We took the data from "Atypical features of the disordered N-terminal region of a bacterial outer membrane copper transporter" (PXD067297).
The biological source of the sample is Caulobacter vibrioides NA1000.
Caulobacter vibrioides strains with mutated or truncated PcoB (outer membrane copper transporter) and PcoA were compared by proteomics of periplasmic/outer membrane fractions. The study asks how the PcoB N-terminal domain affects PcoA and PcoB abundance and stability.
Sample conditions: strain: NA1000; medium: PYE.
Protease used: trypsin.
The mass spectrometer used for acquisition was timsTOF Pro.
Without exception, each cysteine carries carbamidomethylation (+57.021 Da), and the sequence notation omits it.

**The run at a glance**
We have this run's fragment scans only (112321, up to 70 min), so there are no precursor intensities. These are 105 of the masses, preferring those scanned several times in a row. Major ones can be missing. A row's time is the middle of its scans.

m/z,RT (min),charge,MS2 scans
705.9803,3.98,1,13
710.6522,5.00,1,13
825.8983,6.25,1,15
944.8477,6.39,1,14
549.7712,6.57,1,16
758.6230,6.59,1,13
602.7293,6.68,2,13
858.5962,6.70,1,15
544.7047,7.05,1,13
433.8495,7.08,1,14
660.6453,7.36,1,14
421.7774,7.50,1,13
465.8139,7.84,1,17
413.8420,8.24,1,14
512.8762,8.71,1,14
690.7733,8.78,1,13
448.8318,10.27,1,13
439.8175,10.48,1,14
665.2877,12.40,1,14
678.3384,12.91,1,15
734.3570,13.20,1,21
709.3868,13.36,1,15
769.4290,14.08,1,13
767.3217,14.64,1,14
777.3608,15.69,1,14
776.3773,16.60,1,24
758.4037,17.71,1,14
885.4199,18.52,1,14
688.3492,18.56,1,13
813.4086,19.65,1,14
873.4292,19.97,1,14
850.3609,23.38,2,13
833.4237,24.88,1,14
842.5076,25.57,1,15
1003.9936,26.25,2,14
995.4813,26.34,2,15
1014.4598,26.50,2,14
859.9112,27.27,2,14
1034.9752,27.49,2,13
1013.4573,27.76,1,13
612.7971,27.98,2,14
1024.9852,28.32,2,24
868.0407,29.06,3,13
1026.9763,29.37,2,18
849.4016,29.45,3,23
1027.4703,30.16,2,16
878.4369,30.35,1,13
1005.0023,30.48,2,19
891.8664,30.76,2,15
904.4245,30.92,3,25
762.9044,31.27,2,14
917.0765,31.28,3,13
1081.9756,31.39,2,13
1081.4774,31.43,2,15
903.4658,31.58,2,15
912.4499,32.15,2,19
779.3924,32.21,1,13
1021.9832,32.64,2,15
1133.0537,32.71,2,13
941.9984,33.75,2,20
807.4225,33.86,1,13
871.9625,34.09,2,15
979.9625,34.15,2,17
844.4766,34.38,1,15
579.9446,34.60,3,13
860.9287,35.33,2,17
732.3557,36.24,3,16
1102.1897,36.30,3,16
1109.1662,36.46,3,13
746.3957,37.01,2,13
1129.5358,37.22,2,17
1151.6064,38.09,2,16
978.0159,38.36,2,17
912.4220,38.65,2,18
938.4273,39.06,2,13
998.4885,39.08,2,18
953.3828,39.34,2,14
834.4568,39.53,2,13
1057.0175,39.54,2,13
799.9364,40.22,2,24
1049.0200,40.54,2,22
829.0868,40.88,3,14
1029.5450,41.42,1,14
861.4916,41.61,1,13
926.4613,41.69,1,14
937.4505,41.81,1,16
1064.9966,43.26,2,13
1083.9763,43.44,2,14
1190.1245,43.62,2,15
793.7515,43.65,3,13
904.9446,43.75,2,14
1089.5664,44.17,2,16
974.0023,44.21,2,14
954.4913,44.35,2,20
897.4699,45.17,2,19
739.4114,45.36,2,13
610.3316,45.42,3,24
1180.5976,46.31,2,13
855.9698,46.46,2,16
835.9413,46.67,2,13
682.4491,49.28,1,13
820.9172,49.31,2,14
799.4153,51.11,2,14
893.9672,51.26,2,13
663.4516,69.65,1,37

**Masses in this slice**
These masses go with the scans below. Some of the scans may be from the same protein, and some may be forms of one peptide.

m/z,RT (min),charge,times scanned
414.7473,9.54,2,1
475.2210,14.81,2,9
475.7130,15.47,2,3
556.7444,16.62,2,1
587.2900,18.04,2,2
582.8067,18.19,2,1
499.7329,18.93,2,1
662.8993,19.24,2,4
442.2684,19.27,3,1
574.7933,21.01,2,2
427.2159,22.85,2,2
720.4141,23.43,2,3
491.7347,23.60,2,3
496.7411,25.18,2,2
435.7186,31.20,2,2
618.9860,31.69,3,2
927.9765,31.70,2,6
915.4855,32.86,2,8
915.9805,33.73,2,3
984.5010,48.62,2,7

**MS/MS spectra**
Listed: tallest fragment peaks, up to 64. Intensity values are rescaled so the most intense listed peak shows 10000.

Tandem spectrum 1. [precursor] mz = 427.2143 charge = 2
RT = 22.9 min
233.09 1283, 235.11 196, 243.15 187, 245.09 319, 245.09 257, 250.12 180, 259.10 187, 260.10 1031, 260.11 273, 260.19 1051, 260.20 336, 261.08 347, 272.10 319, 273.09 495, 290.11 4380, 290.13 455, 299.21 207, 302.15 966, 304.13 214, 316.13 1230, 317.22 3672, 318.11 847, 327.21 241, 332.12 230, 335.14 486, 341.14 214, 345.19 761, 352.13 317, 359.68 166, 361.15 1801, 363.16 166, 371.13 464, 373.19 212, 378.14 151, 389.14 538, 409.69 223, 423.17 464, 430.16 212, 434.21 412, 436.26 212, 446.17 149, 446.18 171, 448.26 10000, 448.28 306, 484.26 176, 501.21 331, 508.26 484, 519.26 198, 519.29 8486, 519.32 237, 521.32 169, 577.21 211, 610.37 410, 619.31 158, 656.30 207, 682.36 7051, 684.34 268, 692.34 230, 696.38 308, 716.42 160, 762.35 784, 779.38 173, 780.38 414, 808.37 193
Proposed sequence: GNYAMGLK [almost certain]
Source protein: Large ribosomal subunit protein uL5 (rplE, B8H4E6)
Matched peaks: 235.11 internal-YA, 260.10 internal-AMG, 260.19 y2, 299.21 y3-H2O, 302.15 internal-MGL, 317.22 y3, 318.11 b3-NH3, 373.19 internal-AMGL, 389.14 b4-NH3, 423.17 internal-YAMG, 448.26 y4, 519.29 y5, 577.21 b6-NH3, 682.36 y6

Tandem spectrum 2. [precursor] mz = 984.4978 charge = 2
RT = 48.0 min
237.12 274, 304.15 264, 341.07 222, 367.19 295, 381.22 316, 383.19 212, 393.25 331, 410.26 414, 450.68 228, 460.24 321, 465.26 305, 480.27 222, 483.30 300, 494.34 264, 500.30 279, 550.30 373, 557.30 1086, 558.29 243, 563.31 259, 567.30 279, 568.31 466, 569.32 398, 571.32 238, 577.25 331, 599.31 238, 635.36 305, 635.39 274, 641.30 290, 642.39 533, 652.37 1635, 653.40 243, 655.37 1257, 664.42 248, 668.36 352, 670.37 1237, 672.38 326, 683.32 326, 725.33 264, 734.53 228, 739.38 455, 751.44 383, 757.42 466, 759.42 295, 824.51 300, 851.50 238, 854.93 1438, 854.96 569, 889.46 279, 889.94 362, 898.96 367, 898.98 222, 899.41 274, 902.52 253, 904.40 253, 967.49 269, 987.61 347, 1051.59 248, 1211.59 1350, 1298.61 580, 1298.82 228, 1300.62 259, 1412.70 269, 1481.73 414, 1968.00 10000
Proposed sequence: ATSPLSLSPDDLDPAAIER [less likely]
Source protein: Elongation factor Ts (tsf, B8GWS2), if the peptide is right
Matched peaks: 557.30 b6, 641.30 y12-NH3++, 652.37 b7-H2O, 670.37 b7, 739.38 b8-H2O, 757.42 b8, 854.93 y16++, 889.46 y17-H2O++, 889.94 y17-NH3++, 1211.59 y11, 1298.61 y12, 1481.73 y14-NH3, 1968.00 precursor

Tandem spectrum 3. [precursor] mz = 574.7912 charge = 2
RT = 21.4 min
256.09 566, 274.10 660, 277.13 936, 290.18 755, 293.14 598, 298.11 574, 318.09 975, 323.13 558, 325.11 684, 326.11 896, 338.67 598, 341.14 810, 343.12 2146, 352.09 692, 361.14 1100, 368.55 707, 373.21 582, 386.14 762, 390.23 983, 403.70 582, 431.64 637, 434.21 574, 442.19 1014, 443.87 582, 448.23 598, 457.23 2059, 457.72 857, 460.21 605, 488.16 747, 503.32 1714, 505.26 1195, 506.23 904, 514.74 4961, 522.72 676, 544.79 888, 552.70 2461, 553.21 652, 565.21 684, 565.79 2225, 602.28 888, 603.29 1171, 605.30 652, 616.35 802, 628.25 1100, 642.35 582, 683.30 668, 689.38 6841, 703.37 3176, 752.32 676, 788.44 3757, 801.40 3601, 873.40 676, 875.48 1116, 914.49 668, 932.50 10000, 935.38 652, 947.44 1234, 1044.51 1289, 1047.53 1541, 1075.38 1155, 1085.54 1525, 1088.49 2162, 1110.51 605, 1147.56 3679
Proposed sequence: TDGSVDAITAAK [almost certain]
Source protein: Elongation factor Ts (tsf, B8GWS2)
Matched peaks: 256.09 b3-H2O, 343.12 b4-H2O, 361.14 b4, 373.21 y4-NH3, 442.19 b5-H2O, 460.21 b5, 503.32 y5, 565.79 precursor-H2O++, 628.25 b7-H2O, 689.38 y7, 788.44 y8, 875.48 y9, 914.49 y10-H2O, 932.50 y10, 1047.53 y11

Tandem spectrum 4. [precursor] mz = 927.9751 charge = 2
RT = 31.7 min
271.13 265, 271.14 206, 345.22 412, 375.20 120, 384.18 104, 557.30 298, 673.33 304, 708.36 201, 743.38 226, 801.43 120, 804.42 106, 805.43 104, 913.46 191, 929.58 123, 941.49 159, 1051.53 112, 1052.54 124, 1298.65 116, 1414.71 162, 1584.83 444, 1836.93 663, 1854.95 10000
Proposed sequence: NGVVASYIHNATAPDLGR [highly likely]
Source protein: Elongation factor Ts (tsf, B8GWS2)
Matched peaks: 271.14 b3, 345.22 y3, 557.30 y5, 673.33 b7-H2O, 743.38 y14++, 804.42 b8, 941.49 b9, 1051.53 y10, 1298.65 b13, 1414.71 y13, 1584.83 y15, 1854.95 precursor

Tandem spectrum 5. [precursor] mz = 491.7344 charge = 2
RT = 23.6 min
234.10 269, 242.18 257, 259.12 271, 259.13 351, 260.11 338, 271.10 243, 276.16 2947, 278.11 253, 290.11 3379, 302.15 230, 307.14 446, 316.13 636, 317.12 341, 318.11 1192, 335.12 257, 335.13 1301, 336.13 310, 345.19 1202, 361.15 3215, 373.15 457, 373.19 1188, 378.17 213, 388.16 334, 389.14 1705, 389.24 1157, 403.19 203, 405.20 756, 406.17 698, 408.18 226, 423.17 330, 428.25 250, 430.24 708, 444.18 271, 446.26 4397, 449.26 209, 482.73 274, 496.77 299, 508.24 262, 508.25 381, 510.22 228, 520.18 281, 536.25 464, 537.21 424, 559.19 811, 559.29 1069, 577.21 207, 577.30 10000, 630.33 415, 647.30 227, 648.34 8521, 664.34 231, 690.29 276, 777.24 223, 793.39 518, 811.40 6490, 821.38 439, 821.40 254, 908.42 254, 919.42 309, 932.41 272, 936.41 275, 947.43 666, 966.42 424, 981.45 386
Compared with scan 1, this peptide measures about 129.04 Da heavier. Shifted by that mass: that scan's y2 to 389.24 (y3 here), y3 to 446.26 (y4 here), y4 to 577.30 (y5 here), y5 to 648.34 (y6 here), y6 to 811.40 (y7 here).
Proposed sequence: GNYAMGLKE [almost certain]
Source protein: Large ribosomal subunit protein uL5 (rplE, B8H4E6)
Matched peaks: 259.13 y2-NH3, 260.11 internal-AMG, 276.16 y2, 278.11 internal-NY, 307.14 a3, 317.12 b3-H2O, 318.11 b3-NH3, 335.13 b3, 373.19 internal-AMGL, 388.16 b4-H2O, 389.14 b4-NH3, 389.24 y3, 406.17 b4, 423.17 internal-YAMG, 428.25 y4-H2O, 430.24 internal-MGLK, 446.26 y4, 482.73 precursor-H2O++, 520.18 b5-NH3, 537.21 b5, 559.29 y5-H2O, 577.21 b6-NH3, 577.30 y5, 630.33 y6-H2O, 648.34 y6, 690.29 b7-NH3, 793.39 y7-H2O, 811.40 y7, 908.42 y8-NH3

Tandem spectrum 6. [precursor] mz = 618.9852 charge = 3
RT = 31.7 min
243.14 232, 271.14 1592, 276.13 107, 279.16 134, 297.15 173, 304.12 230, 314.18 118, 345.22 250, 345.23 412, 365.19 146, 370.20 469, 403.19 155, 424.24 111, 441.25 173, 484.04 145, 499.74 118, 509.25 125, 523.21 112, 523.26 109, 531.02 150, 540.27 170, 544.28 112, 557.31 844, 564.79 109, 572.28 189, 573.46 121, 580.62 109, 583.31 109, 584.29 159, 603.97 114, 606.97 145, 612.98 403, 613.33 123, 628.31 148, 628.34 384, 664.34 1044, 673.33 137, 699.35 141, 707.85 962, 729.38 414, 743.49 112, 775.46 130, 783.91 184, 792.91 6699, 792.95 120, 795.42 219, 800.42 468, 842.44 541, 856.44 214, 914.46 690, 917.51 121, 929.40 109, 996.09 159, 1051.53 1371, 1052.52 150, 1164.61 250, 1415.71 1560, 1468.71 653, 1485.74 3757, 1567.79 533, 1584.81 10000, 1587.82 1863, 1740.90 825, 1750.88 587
The same neutral mass as scan 4, in a different charge state and at about the same time. The peaks in common include that scan's b3, y3, y5, y10 and y15.
Proposed sequence: NGVVASYIHNATAPDLGR [almost certain]
Source protein: Elongation factor Ts (tsf, B8GWS2)
Matched peaks: 243.14 a3, 271.14 b3, 279.16 y5++, 345.23 y3, 365.19 y7++, 370.20 b4, 441.25 b5, 540.27 y5-NH3, 557.31 y5, 612.98 precursor-H2O+++, 628.34 y6, 664.34 y12++, 673.33 b7-H2O, 699.35 y13-NH3++, 707.85 y13++, 729.38 y7, 783.91 y15-H2O++, 792.91 y15++, 800.42 y8, 842.44 y16++, 914.46 y9, 1051.53 y10, 1164.61 y11, 1468.71 y14-NH3, 1485.74 y14, 1567.79 y15-NH3, 1584.81 y15, 1740.90 y17

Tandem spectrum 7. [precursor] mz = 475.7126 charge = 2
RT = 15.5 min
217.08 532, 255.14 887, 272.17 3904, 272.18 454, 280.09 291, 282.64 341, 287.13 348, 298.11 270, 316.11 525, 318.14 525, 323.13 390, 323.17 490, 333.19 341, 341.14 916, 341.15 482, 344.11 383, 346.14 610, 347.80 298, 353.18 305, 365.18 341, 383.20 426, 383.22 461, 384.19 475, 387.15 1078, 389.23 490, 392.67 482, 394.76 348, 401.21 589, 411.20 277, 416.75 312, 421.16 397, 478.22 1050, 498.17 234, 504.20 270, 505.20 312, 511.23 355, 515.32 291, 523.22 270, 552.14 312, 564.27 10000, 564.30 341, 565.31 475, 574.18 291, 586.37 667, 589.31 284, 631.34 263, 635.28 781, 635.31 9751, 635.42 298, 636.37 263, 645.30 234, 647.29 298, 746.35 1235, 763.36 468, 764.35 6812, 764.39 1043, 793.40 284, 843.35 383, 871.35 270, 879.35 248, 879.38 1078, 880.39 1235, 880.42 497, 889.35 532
Proposed sequence: ADQ[Deamidated]AYEPR [almost certain]
Source protein: Large ribosomal subunit protein uL5 (rplE, B8H4E6)
Matched peaks: 255.14 y2-NH3, 272.17 y2, 282.64 y4++, 316.11 b3, 383.20 y3-H2O, 384.19 y3-NH3, 387.15 b4, 401.21 y3, 564.27 y4, 635.31 y5, 746.35 y6-H2O, 764.35 y6, 879.38 y7

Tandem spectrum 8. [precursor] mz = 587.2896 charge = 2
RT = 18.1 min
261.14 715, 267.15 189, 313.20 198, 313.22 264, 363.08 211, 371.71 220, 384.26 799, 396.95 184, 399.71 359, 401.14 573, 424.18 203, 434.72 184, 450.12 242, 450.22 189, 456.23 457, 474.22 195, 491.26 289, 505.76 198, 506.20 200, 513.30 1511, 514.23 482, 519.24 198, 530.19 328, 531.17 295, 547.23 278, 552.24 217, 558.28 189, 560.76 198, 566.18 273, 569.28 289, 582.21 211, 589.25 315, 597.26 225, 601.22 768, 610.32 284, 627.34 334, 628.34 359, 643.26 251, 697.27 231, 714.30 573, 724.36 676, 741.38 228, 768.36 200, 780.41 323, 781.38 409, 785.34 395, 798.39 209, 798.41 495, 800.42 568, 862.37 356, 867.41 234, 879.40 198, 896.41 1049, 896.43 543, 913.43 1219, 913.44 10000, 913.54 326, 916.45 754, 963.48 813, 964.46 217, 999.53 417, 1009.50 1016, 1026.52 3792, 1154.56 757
Proposed sequence: KALAENNGDIE [almost certain]
Source protein: Elongation factor Ts (tsf, B8GWS2)
Matched peaks: 261.14 y2, 313.22 b3, 384.26 b4, 399.71 b8++, 401.14 internal-NNGD, 513.30 b5, 547.23 y5, 610.32 b6-NH3, 627.34 b6, 643.26 y6-H2O, 724.36 b7-NH3, 741.38 b7, 780.41 b8-H2O, 781.38 b8-NH3, 798.41 b8, 896.41 b9-NH3, 913.44 b9, 1009.50 b10-NH3, 1026.52 b10

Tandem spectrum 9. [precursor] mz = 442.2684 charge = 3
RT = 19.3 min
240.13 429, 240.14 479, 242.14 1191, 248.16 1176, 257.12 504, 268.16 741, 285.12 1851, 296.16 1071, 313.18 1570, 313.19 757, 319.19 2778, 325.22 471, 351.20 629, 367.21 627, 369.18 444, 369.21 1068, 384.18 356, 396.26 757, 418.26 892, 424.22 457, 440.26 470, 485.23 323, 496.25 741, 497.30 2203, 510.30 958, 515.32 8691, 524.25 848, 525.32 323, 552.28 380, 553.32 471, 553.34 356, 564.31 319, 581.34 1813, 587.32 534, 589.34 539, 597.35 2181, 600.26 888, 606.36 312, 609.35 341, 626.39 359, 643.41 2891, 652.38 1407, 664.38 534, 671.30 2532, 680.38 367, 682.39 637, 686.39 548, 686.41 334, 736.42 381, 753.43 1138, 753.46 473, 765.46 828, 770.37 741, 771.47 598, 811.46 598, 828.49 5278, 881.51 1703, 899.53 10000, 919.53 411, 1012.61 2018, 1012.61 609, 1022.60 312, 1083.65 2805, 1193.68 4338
Proposed sequence: LQAIAGQKPVATK [almost certain]
Source protein: Large ribosomal subunit protein uL5 (rplE, B8H4E6)
Matched peaks: 248.16 y2, 257.12 internal-AGQ, 268.16 internal-PVA, 296.16 b3-NH3, 313.19 b3, 319.19 y3, 369.21 internal-PVAT, 396.26 internal-KPVA, 418.26 y4, 497.30 b5, 515.32 y5, 581.34 b12-NH3++, 597.35 y12-H2O++, 606.36 y12++, 626.39 y6-NH3, 643.41 y6, 664.38 b7-H2O, 682.39 b7, 753.46 y7-H2O, 771.47 y7, 811.46 y8-NH3, 828.49 y8, 881.51 y9-H2O, 899.53 y9, 1012.61 y10, 1083.65 y11, 1193.68 y12-H2O

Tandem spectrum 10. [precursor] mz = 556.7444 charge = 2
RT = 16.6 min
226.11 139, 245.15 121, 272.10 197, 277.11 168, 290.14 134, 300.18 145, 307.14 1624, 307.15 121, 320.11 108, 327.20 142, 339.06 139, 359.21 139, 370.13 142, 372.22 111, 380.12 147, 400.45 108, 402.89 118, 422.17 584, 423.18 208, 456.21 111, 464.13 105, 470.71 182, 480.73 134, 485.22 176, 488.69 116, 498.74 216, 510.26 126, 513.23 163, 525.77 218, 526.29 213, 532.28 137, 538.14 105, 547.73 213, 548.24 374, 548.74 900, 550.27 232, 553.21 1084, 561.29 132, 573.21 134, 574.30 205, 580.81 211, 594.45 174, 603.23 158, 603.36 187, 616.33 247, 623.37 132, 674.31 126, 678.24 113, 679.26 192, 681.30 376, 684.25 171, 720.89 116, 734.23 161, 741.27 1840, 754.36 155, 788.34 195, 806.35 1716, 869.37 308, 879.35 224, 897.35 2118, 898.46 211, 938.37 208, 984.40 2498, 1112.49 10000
Proposed sequence: KSGVGMMDCK [almost certain]
Source protein: Elongation factor Ts (tsf, B8GWS2)
Matched peaks: 307.14 y2, 372.22 b4, 422.17 y3, 538.14 internal-MMDC, 547.73 precursor-H2O++, 548.24 precursor-NH3++, 553.21 y4, 674.31 b7-NH3, 684.25 y5, 741.27 y6, 788.34 b8-H2O, 806.35 b8, 879.35 y8-H2O, 897.35 y8, 984.40 y9, 1112.49 precursor

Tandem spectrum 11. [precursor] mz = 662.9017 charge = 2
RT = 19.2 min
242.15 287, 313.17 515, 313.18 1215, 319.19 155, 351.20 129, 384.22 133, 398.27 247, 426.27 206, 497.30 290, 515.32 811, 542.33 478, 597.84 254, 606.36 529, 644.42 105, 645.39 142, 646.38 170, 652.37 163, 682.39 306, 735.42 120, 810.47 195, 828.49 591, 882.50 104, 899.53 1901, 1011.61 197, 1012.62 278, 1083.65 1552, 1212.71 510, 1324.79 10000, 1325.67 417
Same neutral mass as scan 9, in a different charge state and at about the same time. Recurring here: scan 9's b5, b7, y5, y8, y9, y10, y11 and y12++.
Proposed sequence: LQAIAGQKPVATK [almost certain]
Source protein: Large ribosomal subunit protein uL5 (rplE, B8H4E6)
Matched peaks: 242.15 b2, 313.18 b3, 398.27 a4, 426.27 b4, 497.30 b5, 515.32 y5, 542.33 y11++, 597.84 y12-NH3++, 606.36 y12++, 682.39 b7, 810.47 b8, 828.49 y8, 882.50 y9-NH3, 899.53 y9, 1012.62 y10, 1083.65 y11, 1324.79 precursor

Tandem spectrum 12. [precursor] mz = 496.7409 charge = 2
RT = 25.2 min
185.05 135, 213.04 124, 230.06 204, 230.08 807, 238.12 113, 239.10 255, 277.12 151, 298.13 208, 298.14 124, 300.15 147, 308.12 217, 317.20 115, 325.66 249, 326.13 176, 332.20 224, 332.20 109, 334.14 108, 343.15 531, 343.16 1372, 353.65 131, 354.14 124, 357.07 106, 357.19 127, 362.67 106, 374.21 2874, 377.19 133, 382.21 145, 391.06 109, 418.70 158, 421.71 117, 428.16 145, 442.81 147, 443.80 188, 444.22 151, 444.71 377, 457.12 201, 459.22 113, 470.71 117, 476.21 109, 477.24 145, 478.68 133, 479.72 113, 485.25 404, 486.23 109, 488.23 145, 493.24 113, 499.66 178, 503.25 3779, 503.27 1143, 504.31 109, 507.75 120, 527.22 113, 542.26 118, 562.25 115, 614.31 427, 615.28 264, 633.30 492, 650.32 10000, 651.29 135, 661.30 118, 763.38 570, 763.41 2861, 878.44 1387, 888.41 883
Proposed sequence: NDLFQ[Deamidated]GAAR [almost certain]
Source protein: Elongation factor Ts (tsf, B8GWS2)
Matched peaks: 230.08 b2, 317.20 y3, 325.66 y6++, 326.13 b3-NH3, 343.16 b3, 357.19 y4-NH3, 374.21 y4, 382.21 y7++, 486.23 y5-NH3, 488.23 precursor-NH3++, 503.25 y5, 633.30 y6-NH3, 650.32 y6, 763.41 y7, 878.44 y8

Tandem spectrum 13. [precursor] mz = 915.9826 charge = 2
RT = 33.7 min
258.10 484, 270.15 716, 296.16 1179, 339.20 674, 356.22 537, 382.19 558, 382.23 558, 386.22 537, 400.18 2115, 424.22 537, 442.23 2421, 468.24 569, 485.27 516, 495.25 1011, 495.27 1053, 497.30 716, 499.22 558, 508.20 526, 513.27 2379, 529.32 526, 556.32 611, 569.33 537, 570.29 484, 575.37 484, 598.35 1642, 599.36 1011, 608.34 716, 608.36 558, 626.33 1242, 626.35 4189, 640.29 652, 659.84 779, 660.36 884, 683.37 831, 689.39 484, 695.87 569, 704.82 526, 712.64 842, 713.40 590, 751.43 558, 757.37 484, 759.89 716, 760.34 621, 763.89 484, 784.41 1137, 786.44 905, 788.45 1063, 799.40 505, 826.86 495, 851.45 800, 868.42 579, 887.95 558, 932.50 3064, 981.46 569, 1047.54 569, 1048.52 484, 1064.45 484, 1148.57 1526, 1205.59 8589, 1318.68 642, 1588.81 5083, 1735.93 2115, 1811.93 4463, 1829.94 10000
Relative to scan 3, the neutral mass is about 682.38 Da heavier. Recurring here: that scan's y7, y8, y10 and y11.
Proposed sequence: Q[Deamidated]IAGAALGTDGSVDAITAAK [highly likely]
Source protein: Elongation factor Ts (tsf, B8GWS2)
Matched peaks: 296.16 b3-H2O, 424.22 b5-H2O, 442.23 b5, 485.27 a6, 495.25 b6-H2O, 513.27 b6, 598.35 a7, 608.34 b7-H2O, 626.35 b7, 659.84 y14++, 683.37 b8, 689.39 y7, 784.41 b9, 788.45 y8, 851.45 y19++, 932.50 y10, 1047.54 y11, 1148.57 y12, 1205.59 y13, 1318.68 y14, 1588.81 y18

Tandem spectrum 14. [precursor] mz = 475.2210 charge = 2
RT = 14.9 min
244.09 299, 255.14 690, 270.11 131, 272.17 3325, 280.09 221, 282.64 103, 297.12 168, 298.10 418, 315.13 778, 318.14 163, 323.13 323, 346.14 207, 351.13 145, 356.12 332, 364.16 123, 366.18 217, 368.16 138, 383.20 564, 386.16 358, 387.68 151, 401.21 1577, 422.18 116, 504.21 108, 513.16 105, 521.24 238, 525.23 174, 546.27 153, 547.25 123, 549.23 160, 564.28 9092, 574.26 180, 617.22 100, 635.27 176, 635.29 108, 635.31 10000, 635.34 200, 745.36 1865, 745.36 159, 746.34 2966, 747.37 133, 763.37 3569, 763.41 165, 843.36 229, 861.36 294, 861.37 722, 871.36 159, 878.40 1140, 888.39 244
Against scan 7, the neutral mass is about 0.98 Da lighter. The peaks in common include scan 7's y2, y3, y4, y4++ and y5. Moved by the same mass: scan 7's b3 to 315.13, b4 to 386.16, y6 to 763.37, y7 to 878.40.
Proposed sequence: ADQAYEPR [almost certain]
Source protein: Large ribosomal subunit protein uL5 (rplE, B8H4E6)
Matched peaks: 244.09 internal-DQ, 255.14 y2-NH3, 272.17 y2, 282.64 y4++, 297.12 b3-H2O, 298.10 b3-NH3, 315.13 b3, 368.16 b4-H2O, 383.20 y3-H2O, 386.16 b4, 401.21 y3, 521.24 a5, 546.27 y4-H2O, 547.25 y4-NH3, 549.23 b5, 564.28 y4, 635.31 y5, 745.36 y6-H2O, 746.34 y6-NH3, 763.37 y6, 861.37 y7-NH3, 878.40 y7

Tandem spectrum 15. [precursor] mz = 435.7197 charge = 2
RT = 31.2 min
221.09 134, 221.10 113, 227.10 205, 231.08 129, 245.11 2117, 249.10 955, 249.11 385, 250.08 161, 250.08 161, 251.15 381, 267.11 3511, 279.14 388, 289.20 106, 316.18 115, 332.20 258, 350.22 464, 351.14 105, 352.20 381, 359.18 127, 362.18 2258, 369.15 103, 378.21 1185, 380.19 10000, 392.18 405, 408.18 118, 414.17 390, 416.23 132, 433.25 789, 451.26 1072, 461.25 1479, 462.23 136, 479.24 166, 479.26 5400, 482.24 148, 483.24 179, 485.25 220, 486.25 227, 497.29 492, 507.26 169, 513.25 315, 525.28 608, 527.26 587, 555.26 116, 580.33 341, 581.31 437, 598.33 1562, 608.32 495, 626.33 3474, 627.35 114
Proposed sequence: EHLVFPE [highly likely]
Source protein: Large ribosomal subunit protein uL5 (rplE, B8H4E6)
Matched peaks: 227.10 y2-H2O, 245.11 y2, 249.10 b2-H2O, 251.15 internal-HL, 267.11 b2, 350.22 internal-HLV, 352.20 a3, 362.18 b3-H2O, 380.19 b3, 392.18 y3, 451.26 a4, 461.25 b4-H2O, 479.26 b4, 497.29 internal-HLVF, 598.33 a5, 608.32 b5-H2O, 626.33 b5

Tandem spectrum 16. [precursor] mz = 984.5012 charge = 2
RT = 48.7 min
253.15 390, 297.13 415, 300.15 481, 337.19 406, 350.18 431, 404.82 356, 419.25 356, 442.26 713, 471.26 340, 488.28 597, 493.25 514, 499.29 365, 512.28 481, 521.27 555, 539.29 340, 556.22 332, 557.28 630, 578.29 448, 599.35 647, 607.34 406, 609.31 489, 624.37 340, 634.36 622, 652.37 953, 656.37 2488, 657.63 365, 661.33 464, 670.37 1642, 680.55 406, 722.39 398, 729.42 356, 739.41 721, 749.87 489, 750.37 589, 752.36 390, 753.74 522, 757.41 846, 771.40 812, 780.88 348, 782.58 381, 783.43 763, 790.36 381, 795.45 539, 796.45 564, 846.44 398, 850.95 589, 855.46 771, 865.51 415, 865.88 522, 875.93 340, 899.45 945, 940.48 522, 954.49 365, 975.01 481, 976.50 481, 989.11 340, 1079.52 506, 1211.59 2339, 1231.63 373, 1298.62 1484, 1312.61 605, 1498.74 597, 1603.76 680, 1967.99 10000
Proposed sequence: ATSPLSLSPDDLDPAAIER [highly likely]
Source protein: Elongation factor Ts (tsf, B8GWS2)
Matched peaks: 471.26 y4-NH3, 488.28 y4, 539.29 b6-H2O, 556.22 internal-PDDLD, 557.28 b6, 652.37 b7-H2O, 656.37 y6, 670.37 b7, 729.42 a8, 739.41 b8-H2O, 749.87 y14++, 750.37 y14++ isotope, 757.41 b8, 771.40 y7, 940.48 y18-NH3++, 1211.59 y11, 1298.62 y12, 1312.61 b13, 1498.74 y14, 1967.99 precursor

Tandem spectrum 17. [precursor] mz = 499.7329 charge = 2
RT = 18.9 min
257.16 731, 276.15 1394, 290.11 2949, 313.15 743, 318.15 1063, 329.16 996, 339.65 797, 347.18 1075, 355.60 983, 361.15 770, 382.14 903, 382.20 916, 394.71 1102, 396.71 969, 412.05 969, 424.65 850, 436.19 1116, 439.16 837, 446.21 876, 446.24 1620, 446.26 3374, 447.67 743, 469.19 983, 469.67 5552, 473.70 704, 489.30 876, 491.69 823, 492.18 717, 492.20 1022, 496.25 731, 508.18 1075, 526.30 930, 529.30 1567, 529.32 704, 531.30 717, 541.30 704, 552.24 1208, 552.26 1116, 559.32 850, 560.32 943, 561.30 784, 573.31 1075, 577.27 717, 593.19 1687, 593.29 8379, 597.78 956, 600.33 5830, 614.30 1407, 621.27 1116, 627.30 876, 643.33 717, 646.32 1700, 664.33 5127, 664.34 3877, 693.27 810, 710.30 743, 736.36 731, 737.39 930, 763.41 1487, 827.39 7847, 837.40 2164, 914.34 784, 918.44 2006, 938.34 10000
Against scan 5, this peptide measures about 16.00 Da heavier. Shared peaks include that scan's y2 and y4. Shifted by that mass: scan 5's y5 to 593.29, y6 to 664.34, y7 to 827.39.
Proposed sequence: GNYAM[Oxidation]GLKE [almost certain]
Source protein: Large ribosomal subunit protein uL5 (rplE, B8H4E6)
Matched peaks: 276.15 y2, 382.14 internal-YAM[Oxidation], 439.16 internal-YAM[Oxidation]G, 446.26 y4, 529.30 y5-CH4SO, 593.19 b6-NH3, 593.29 y5, 600.33 y6-CH4SO, 646.32 y6-H2O, 664.34 y6, 827.39 y7

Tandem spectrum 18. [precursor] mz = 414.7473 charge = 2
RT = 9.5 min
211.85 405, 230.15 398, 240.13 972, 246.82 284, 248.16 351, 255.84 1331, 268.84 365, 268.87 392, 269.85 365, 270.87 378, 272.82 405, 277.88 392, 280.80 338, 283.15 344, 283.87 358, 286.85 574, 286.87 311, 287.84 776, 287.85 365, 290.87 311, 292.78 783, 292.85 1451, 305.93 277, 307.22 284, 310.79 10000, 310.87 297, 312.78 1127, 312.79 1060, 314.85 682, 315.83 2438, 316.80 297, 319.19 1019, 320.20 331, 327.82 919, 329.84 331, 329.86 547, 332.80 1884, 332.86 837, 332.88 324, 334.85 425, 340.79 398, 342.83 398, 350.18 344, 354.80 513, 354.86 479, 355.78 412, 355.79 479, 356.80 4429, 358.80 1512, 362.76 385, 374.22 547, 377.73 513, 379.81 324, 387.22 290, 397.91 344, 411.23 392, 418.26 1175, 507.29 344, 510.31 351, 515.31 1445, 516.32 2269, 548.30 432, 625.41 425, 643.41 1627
Against scan 9, the neutral mass is about 496.30 Da lighter. Recurring here: that scan's y2, y3, y4, y5 and y6.
Proposed sequence: GQKPVATK [more likely than not]
Source protein: Large ribosomal subunit protein uL5 (rplE, B8H4E6), if the peptide is right
Matched peaks: 230.15 y2-H2O, 248.16 y2, 319.19 y3, 377.73 y7-NH3++, 411.23 b4, 418.26 y4, 510.31 b5, 515.31 y5, 625.41 y6-H2O, 643.41 y6

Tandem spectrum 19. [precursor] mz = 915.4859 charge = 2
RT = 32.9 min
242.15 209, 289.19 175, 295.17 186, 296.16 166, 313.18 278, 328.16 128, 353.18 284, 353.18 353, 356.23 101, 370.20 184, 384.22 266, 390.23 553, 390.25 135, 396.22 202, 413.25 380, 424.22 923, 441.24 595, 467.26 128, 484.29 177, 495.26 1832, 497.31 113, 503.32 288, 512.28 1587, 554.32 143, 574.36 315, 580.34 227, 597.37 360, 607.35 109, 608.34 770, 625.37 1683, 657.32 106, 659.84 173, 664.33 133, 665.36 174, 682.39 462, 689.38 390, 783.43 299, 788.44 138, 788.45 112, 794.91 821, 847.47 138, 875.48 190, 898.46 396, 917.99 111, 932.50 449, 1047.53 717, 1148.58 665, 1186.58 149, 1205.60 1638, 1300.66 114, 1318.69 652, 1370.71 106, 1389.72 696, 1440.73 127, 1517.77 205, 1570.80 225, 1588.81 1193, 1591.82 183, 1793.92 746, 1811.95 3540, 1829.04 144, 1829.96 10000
Compared with scan 13, the neutral mass is about 0.99 Da lighter. The peaks in common include that scan's y8, y10, y11, y12, y13, y14, y14++ and y18. Moved by the same mass: that scan's b5 to 441.24, b6 to 512.28, b7 to 625.37, b8 to 682.39, b9 to 783.43.
Proposed sequence: QIAGAALGTDGSVDAITAAK [almost certain]
Source protein: Elongation factor Ts (tsf, B8GWS2)
Matched peaks: 242.15 b2, 289.19 y3, 296.16 b3-NH3, 313.18 b3, 353.18 b4-NH3, 370.20 b4, 390.23 y4, 413.25 a5, 424.22 b5-NH3, 441.24 b5, 484.29 a6, 495.26 b6-NH3, 503.32 y5, 512.28 b6, 574.36 y6, 597.37 a7, 607.35 b7-H2O, 608.34 b7-NH3, 625.37 b7, 659.84 y14++, 665.36 b8-NH3, 682.39 b8, 689.38 y7, 783.43 b9, 788.45 y8, 794.91 y18++, 875.48 y9, 898.46 b10, 932.50 y10, 1047.53 y11, 1148.58 y12, 1205.60 y13, 1300.66 y14-H2O, 1318.69 y14, 1389.72 y15, 1440.73 b16, 1517.77 y17, 1570.80 y18-H2O, 1588.81 y18, 1829.96 precursor

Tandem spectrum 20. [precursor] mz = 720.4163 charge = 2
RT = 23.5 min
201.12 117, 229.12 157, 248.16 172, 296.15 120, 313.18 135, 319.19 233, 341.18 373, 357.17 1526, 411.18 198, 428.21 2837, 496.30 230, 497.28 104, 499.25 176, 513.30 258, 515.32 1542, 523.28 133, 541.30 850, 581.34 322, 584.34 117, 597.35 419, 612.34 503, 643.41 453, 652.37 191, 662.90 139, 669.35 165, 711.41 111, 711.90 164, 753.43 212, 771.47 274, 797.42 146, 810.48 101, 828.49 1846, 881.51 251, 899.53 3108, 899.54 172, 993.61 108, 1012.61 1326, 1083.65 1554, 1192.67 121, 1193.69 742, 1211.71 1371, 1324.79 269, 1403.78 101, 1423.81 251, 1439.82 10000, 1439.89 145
Compared with scan 11, this peptide measures about 115.03 Da heavier. The peaks in common include that scan's y5, y8, y9, y10 and y11. Moved by the same mass: scan 11's b2 to 357.17 (b3 here), b3 to 428.21 (b4 here), b4 to 541.30 (b5 here), b5 to 612.34 (b6 here), b7 to 797.42 (b8 here).
Proposed sequence: DLQAIAGQKPVATK [almost certain]
Source protein: Large ribosomal subunit protein uL5 (rplE, B8H4E6)
Matched peaks: 201.12 a2, 229.12 b2, 248.16 y2, 313.18 internal-LQA, 319.19 y3, 357.17 b3, 411.18 b4-NH3, 428.21 b4, 513.30 a5, 515.32 y5, 523.28 b5-H2O, 541.30 b5, 584.34 a6, 597.35 y12-H2O++, 612.34 b6, 643.41 y6, 662.90 y13++, 669.35 b7, 711.41 precursor-H2O++, 711.90 precursor-NH3++, 771.47 y7, 797.42 b8, 810.48 y8-H2O, 828.49 y8, 881.51 y9-H2O, 899.53 y9, 1012.61 y10, 1083.65 y11, 1192.67 b12, 1193.69 y12-H2O, 1211.71 y12, 1324.79 y13, 1439.82 precursor

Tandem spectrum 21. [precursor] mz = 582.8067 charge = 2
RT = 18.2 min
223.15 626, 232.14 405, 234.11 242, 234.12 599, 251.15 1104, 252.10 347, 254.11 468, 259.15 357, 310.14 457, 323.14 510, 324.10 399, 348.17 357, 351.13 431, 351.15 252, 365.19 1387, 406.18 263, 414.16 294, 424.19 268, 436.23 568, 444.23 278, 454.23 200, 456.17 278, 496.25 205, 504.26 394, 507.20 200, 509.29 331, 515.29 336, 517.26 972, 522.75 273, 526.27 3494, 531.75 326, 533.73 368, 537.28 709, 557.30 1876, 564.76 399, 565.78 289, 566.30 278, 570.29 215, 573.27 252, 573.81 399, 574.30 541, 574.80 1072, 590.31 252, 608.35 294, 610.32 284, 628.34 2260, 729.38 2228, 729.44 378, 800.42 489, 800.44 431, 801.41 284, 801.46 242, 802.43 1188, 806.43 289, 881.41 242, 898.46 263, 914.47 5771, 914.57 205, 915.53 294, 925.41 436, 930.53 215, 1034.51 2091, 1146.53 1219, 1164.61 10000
Compared with scan 6, the neutral mass is about 690.33 Da lighter. Recurring here: scan 6's y5, y6, y7, y8 and y9.
Proposed sequence: IHNATAPDLGR [almost certain]
Source protein: Elongation factor Ts (tsf, B8GWS2)
Matched peaks: 223.15 a2, 232.14 y2, 251.15 b2, 348.17 b3-NH3, 365.19 b3, 436.23 b4, 517.26 y10-H2O++, 526.27 y10++, 537.28 b5, 557.30 y5, 573.81 precursor-H2O++, 574.30 precursor-NH3++, 590.31 b6-H2O, 610.32 y6-H2O, 628.34 y6, 729.38 y7, 800.42 y8, 914.47 y9, 1034.51 y10-NH3, 1164.61 precursor

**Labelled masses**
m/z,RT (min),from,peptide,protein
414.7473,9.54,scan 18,GQKPVATK (uncertain),"rplE, if the peptide is right"
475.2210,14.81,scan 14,ADQAYEPR,rplE
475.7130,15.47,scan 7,ADQ[Deamidated]AYEPR,rplE
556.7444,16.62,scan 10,KSGVGMMDCK,tsf
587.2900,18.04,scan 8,KALAENNGDIE,tsf
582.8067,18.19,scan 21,IHNATAPDLGR,tsf
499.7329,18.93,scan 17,GNYAM[Oxidation]GLKE,rplE
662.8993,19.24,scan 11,LQAIAGQKPVATK,rplE
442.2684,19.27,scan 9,LQAIAGQKPVATK,rplE
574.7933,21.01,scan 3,TDGSVDAITAAK,tsf
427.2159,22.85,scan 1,GNYAMGLK,rplE
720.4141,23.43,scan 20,DLQAIAGQKPVATK,rplE
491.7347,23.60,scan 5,GNYAMGLKE,rplE
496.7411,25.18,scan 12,NDLFQ[Deamidated]GAAR,tsf
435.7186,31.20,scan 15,EHLVFPE,rplE
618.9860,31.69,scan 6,NGVVASYIHNATAPDLGR,tsf
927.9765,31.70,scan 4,NGVVASYIHNATAPDLGR,tsf
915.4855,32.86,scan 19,QIAGAALGTDGSVDAITAAK,tsf
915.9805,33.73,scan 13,Q[Deamidated]IAGAALGTDGSVDAITAAK,tsf
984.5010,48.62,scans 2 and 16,ATSPLSLSPDDLDPAAIER,tsf

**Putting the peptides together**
- Scans 1, 5, 7, 9, 11, 14, 15, 17 and 20: 6 peptides of Large ribosomal subunit protein uL5 (rplE, B8H4E6). These scans cover residues 2-9, 62-75 and 132-146 of its 185 residues. Scan 18 may belong here too.
- Scans 3, 4, 6, 8, 10, 12, 13, 16, 19 and 21: 8 peptides of Elongation factor Ts (tsf, B8GWS2). These scans cover residues 15-35, 90-118, 152-169 and 198-216 of its 312 residues. Scan 2 may belong here too.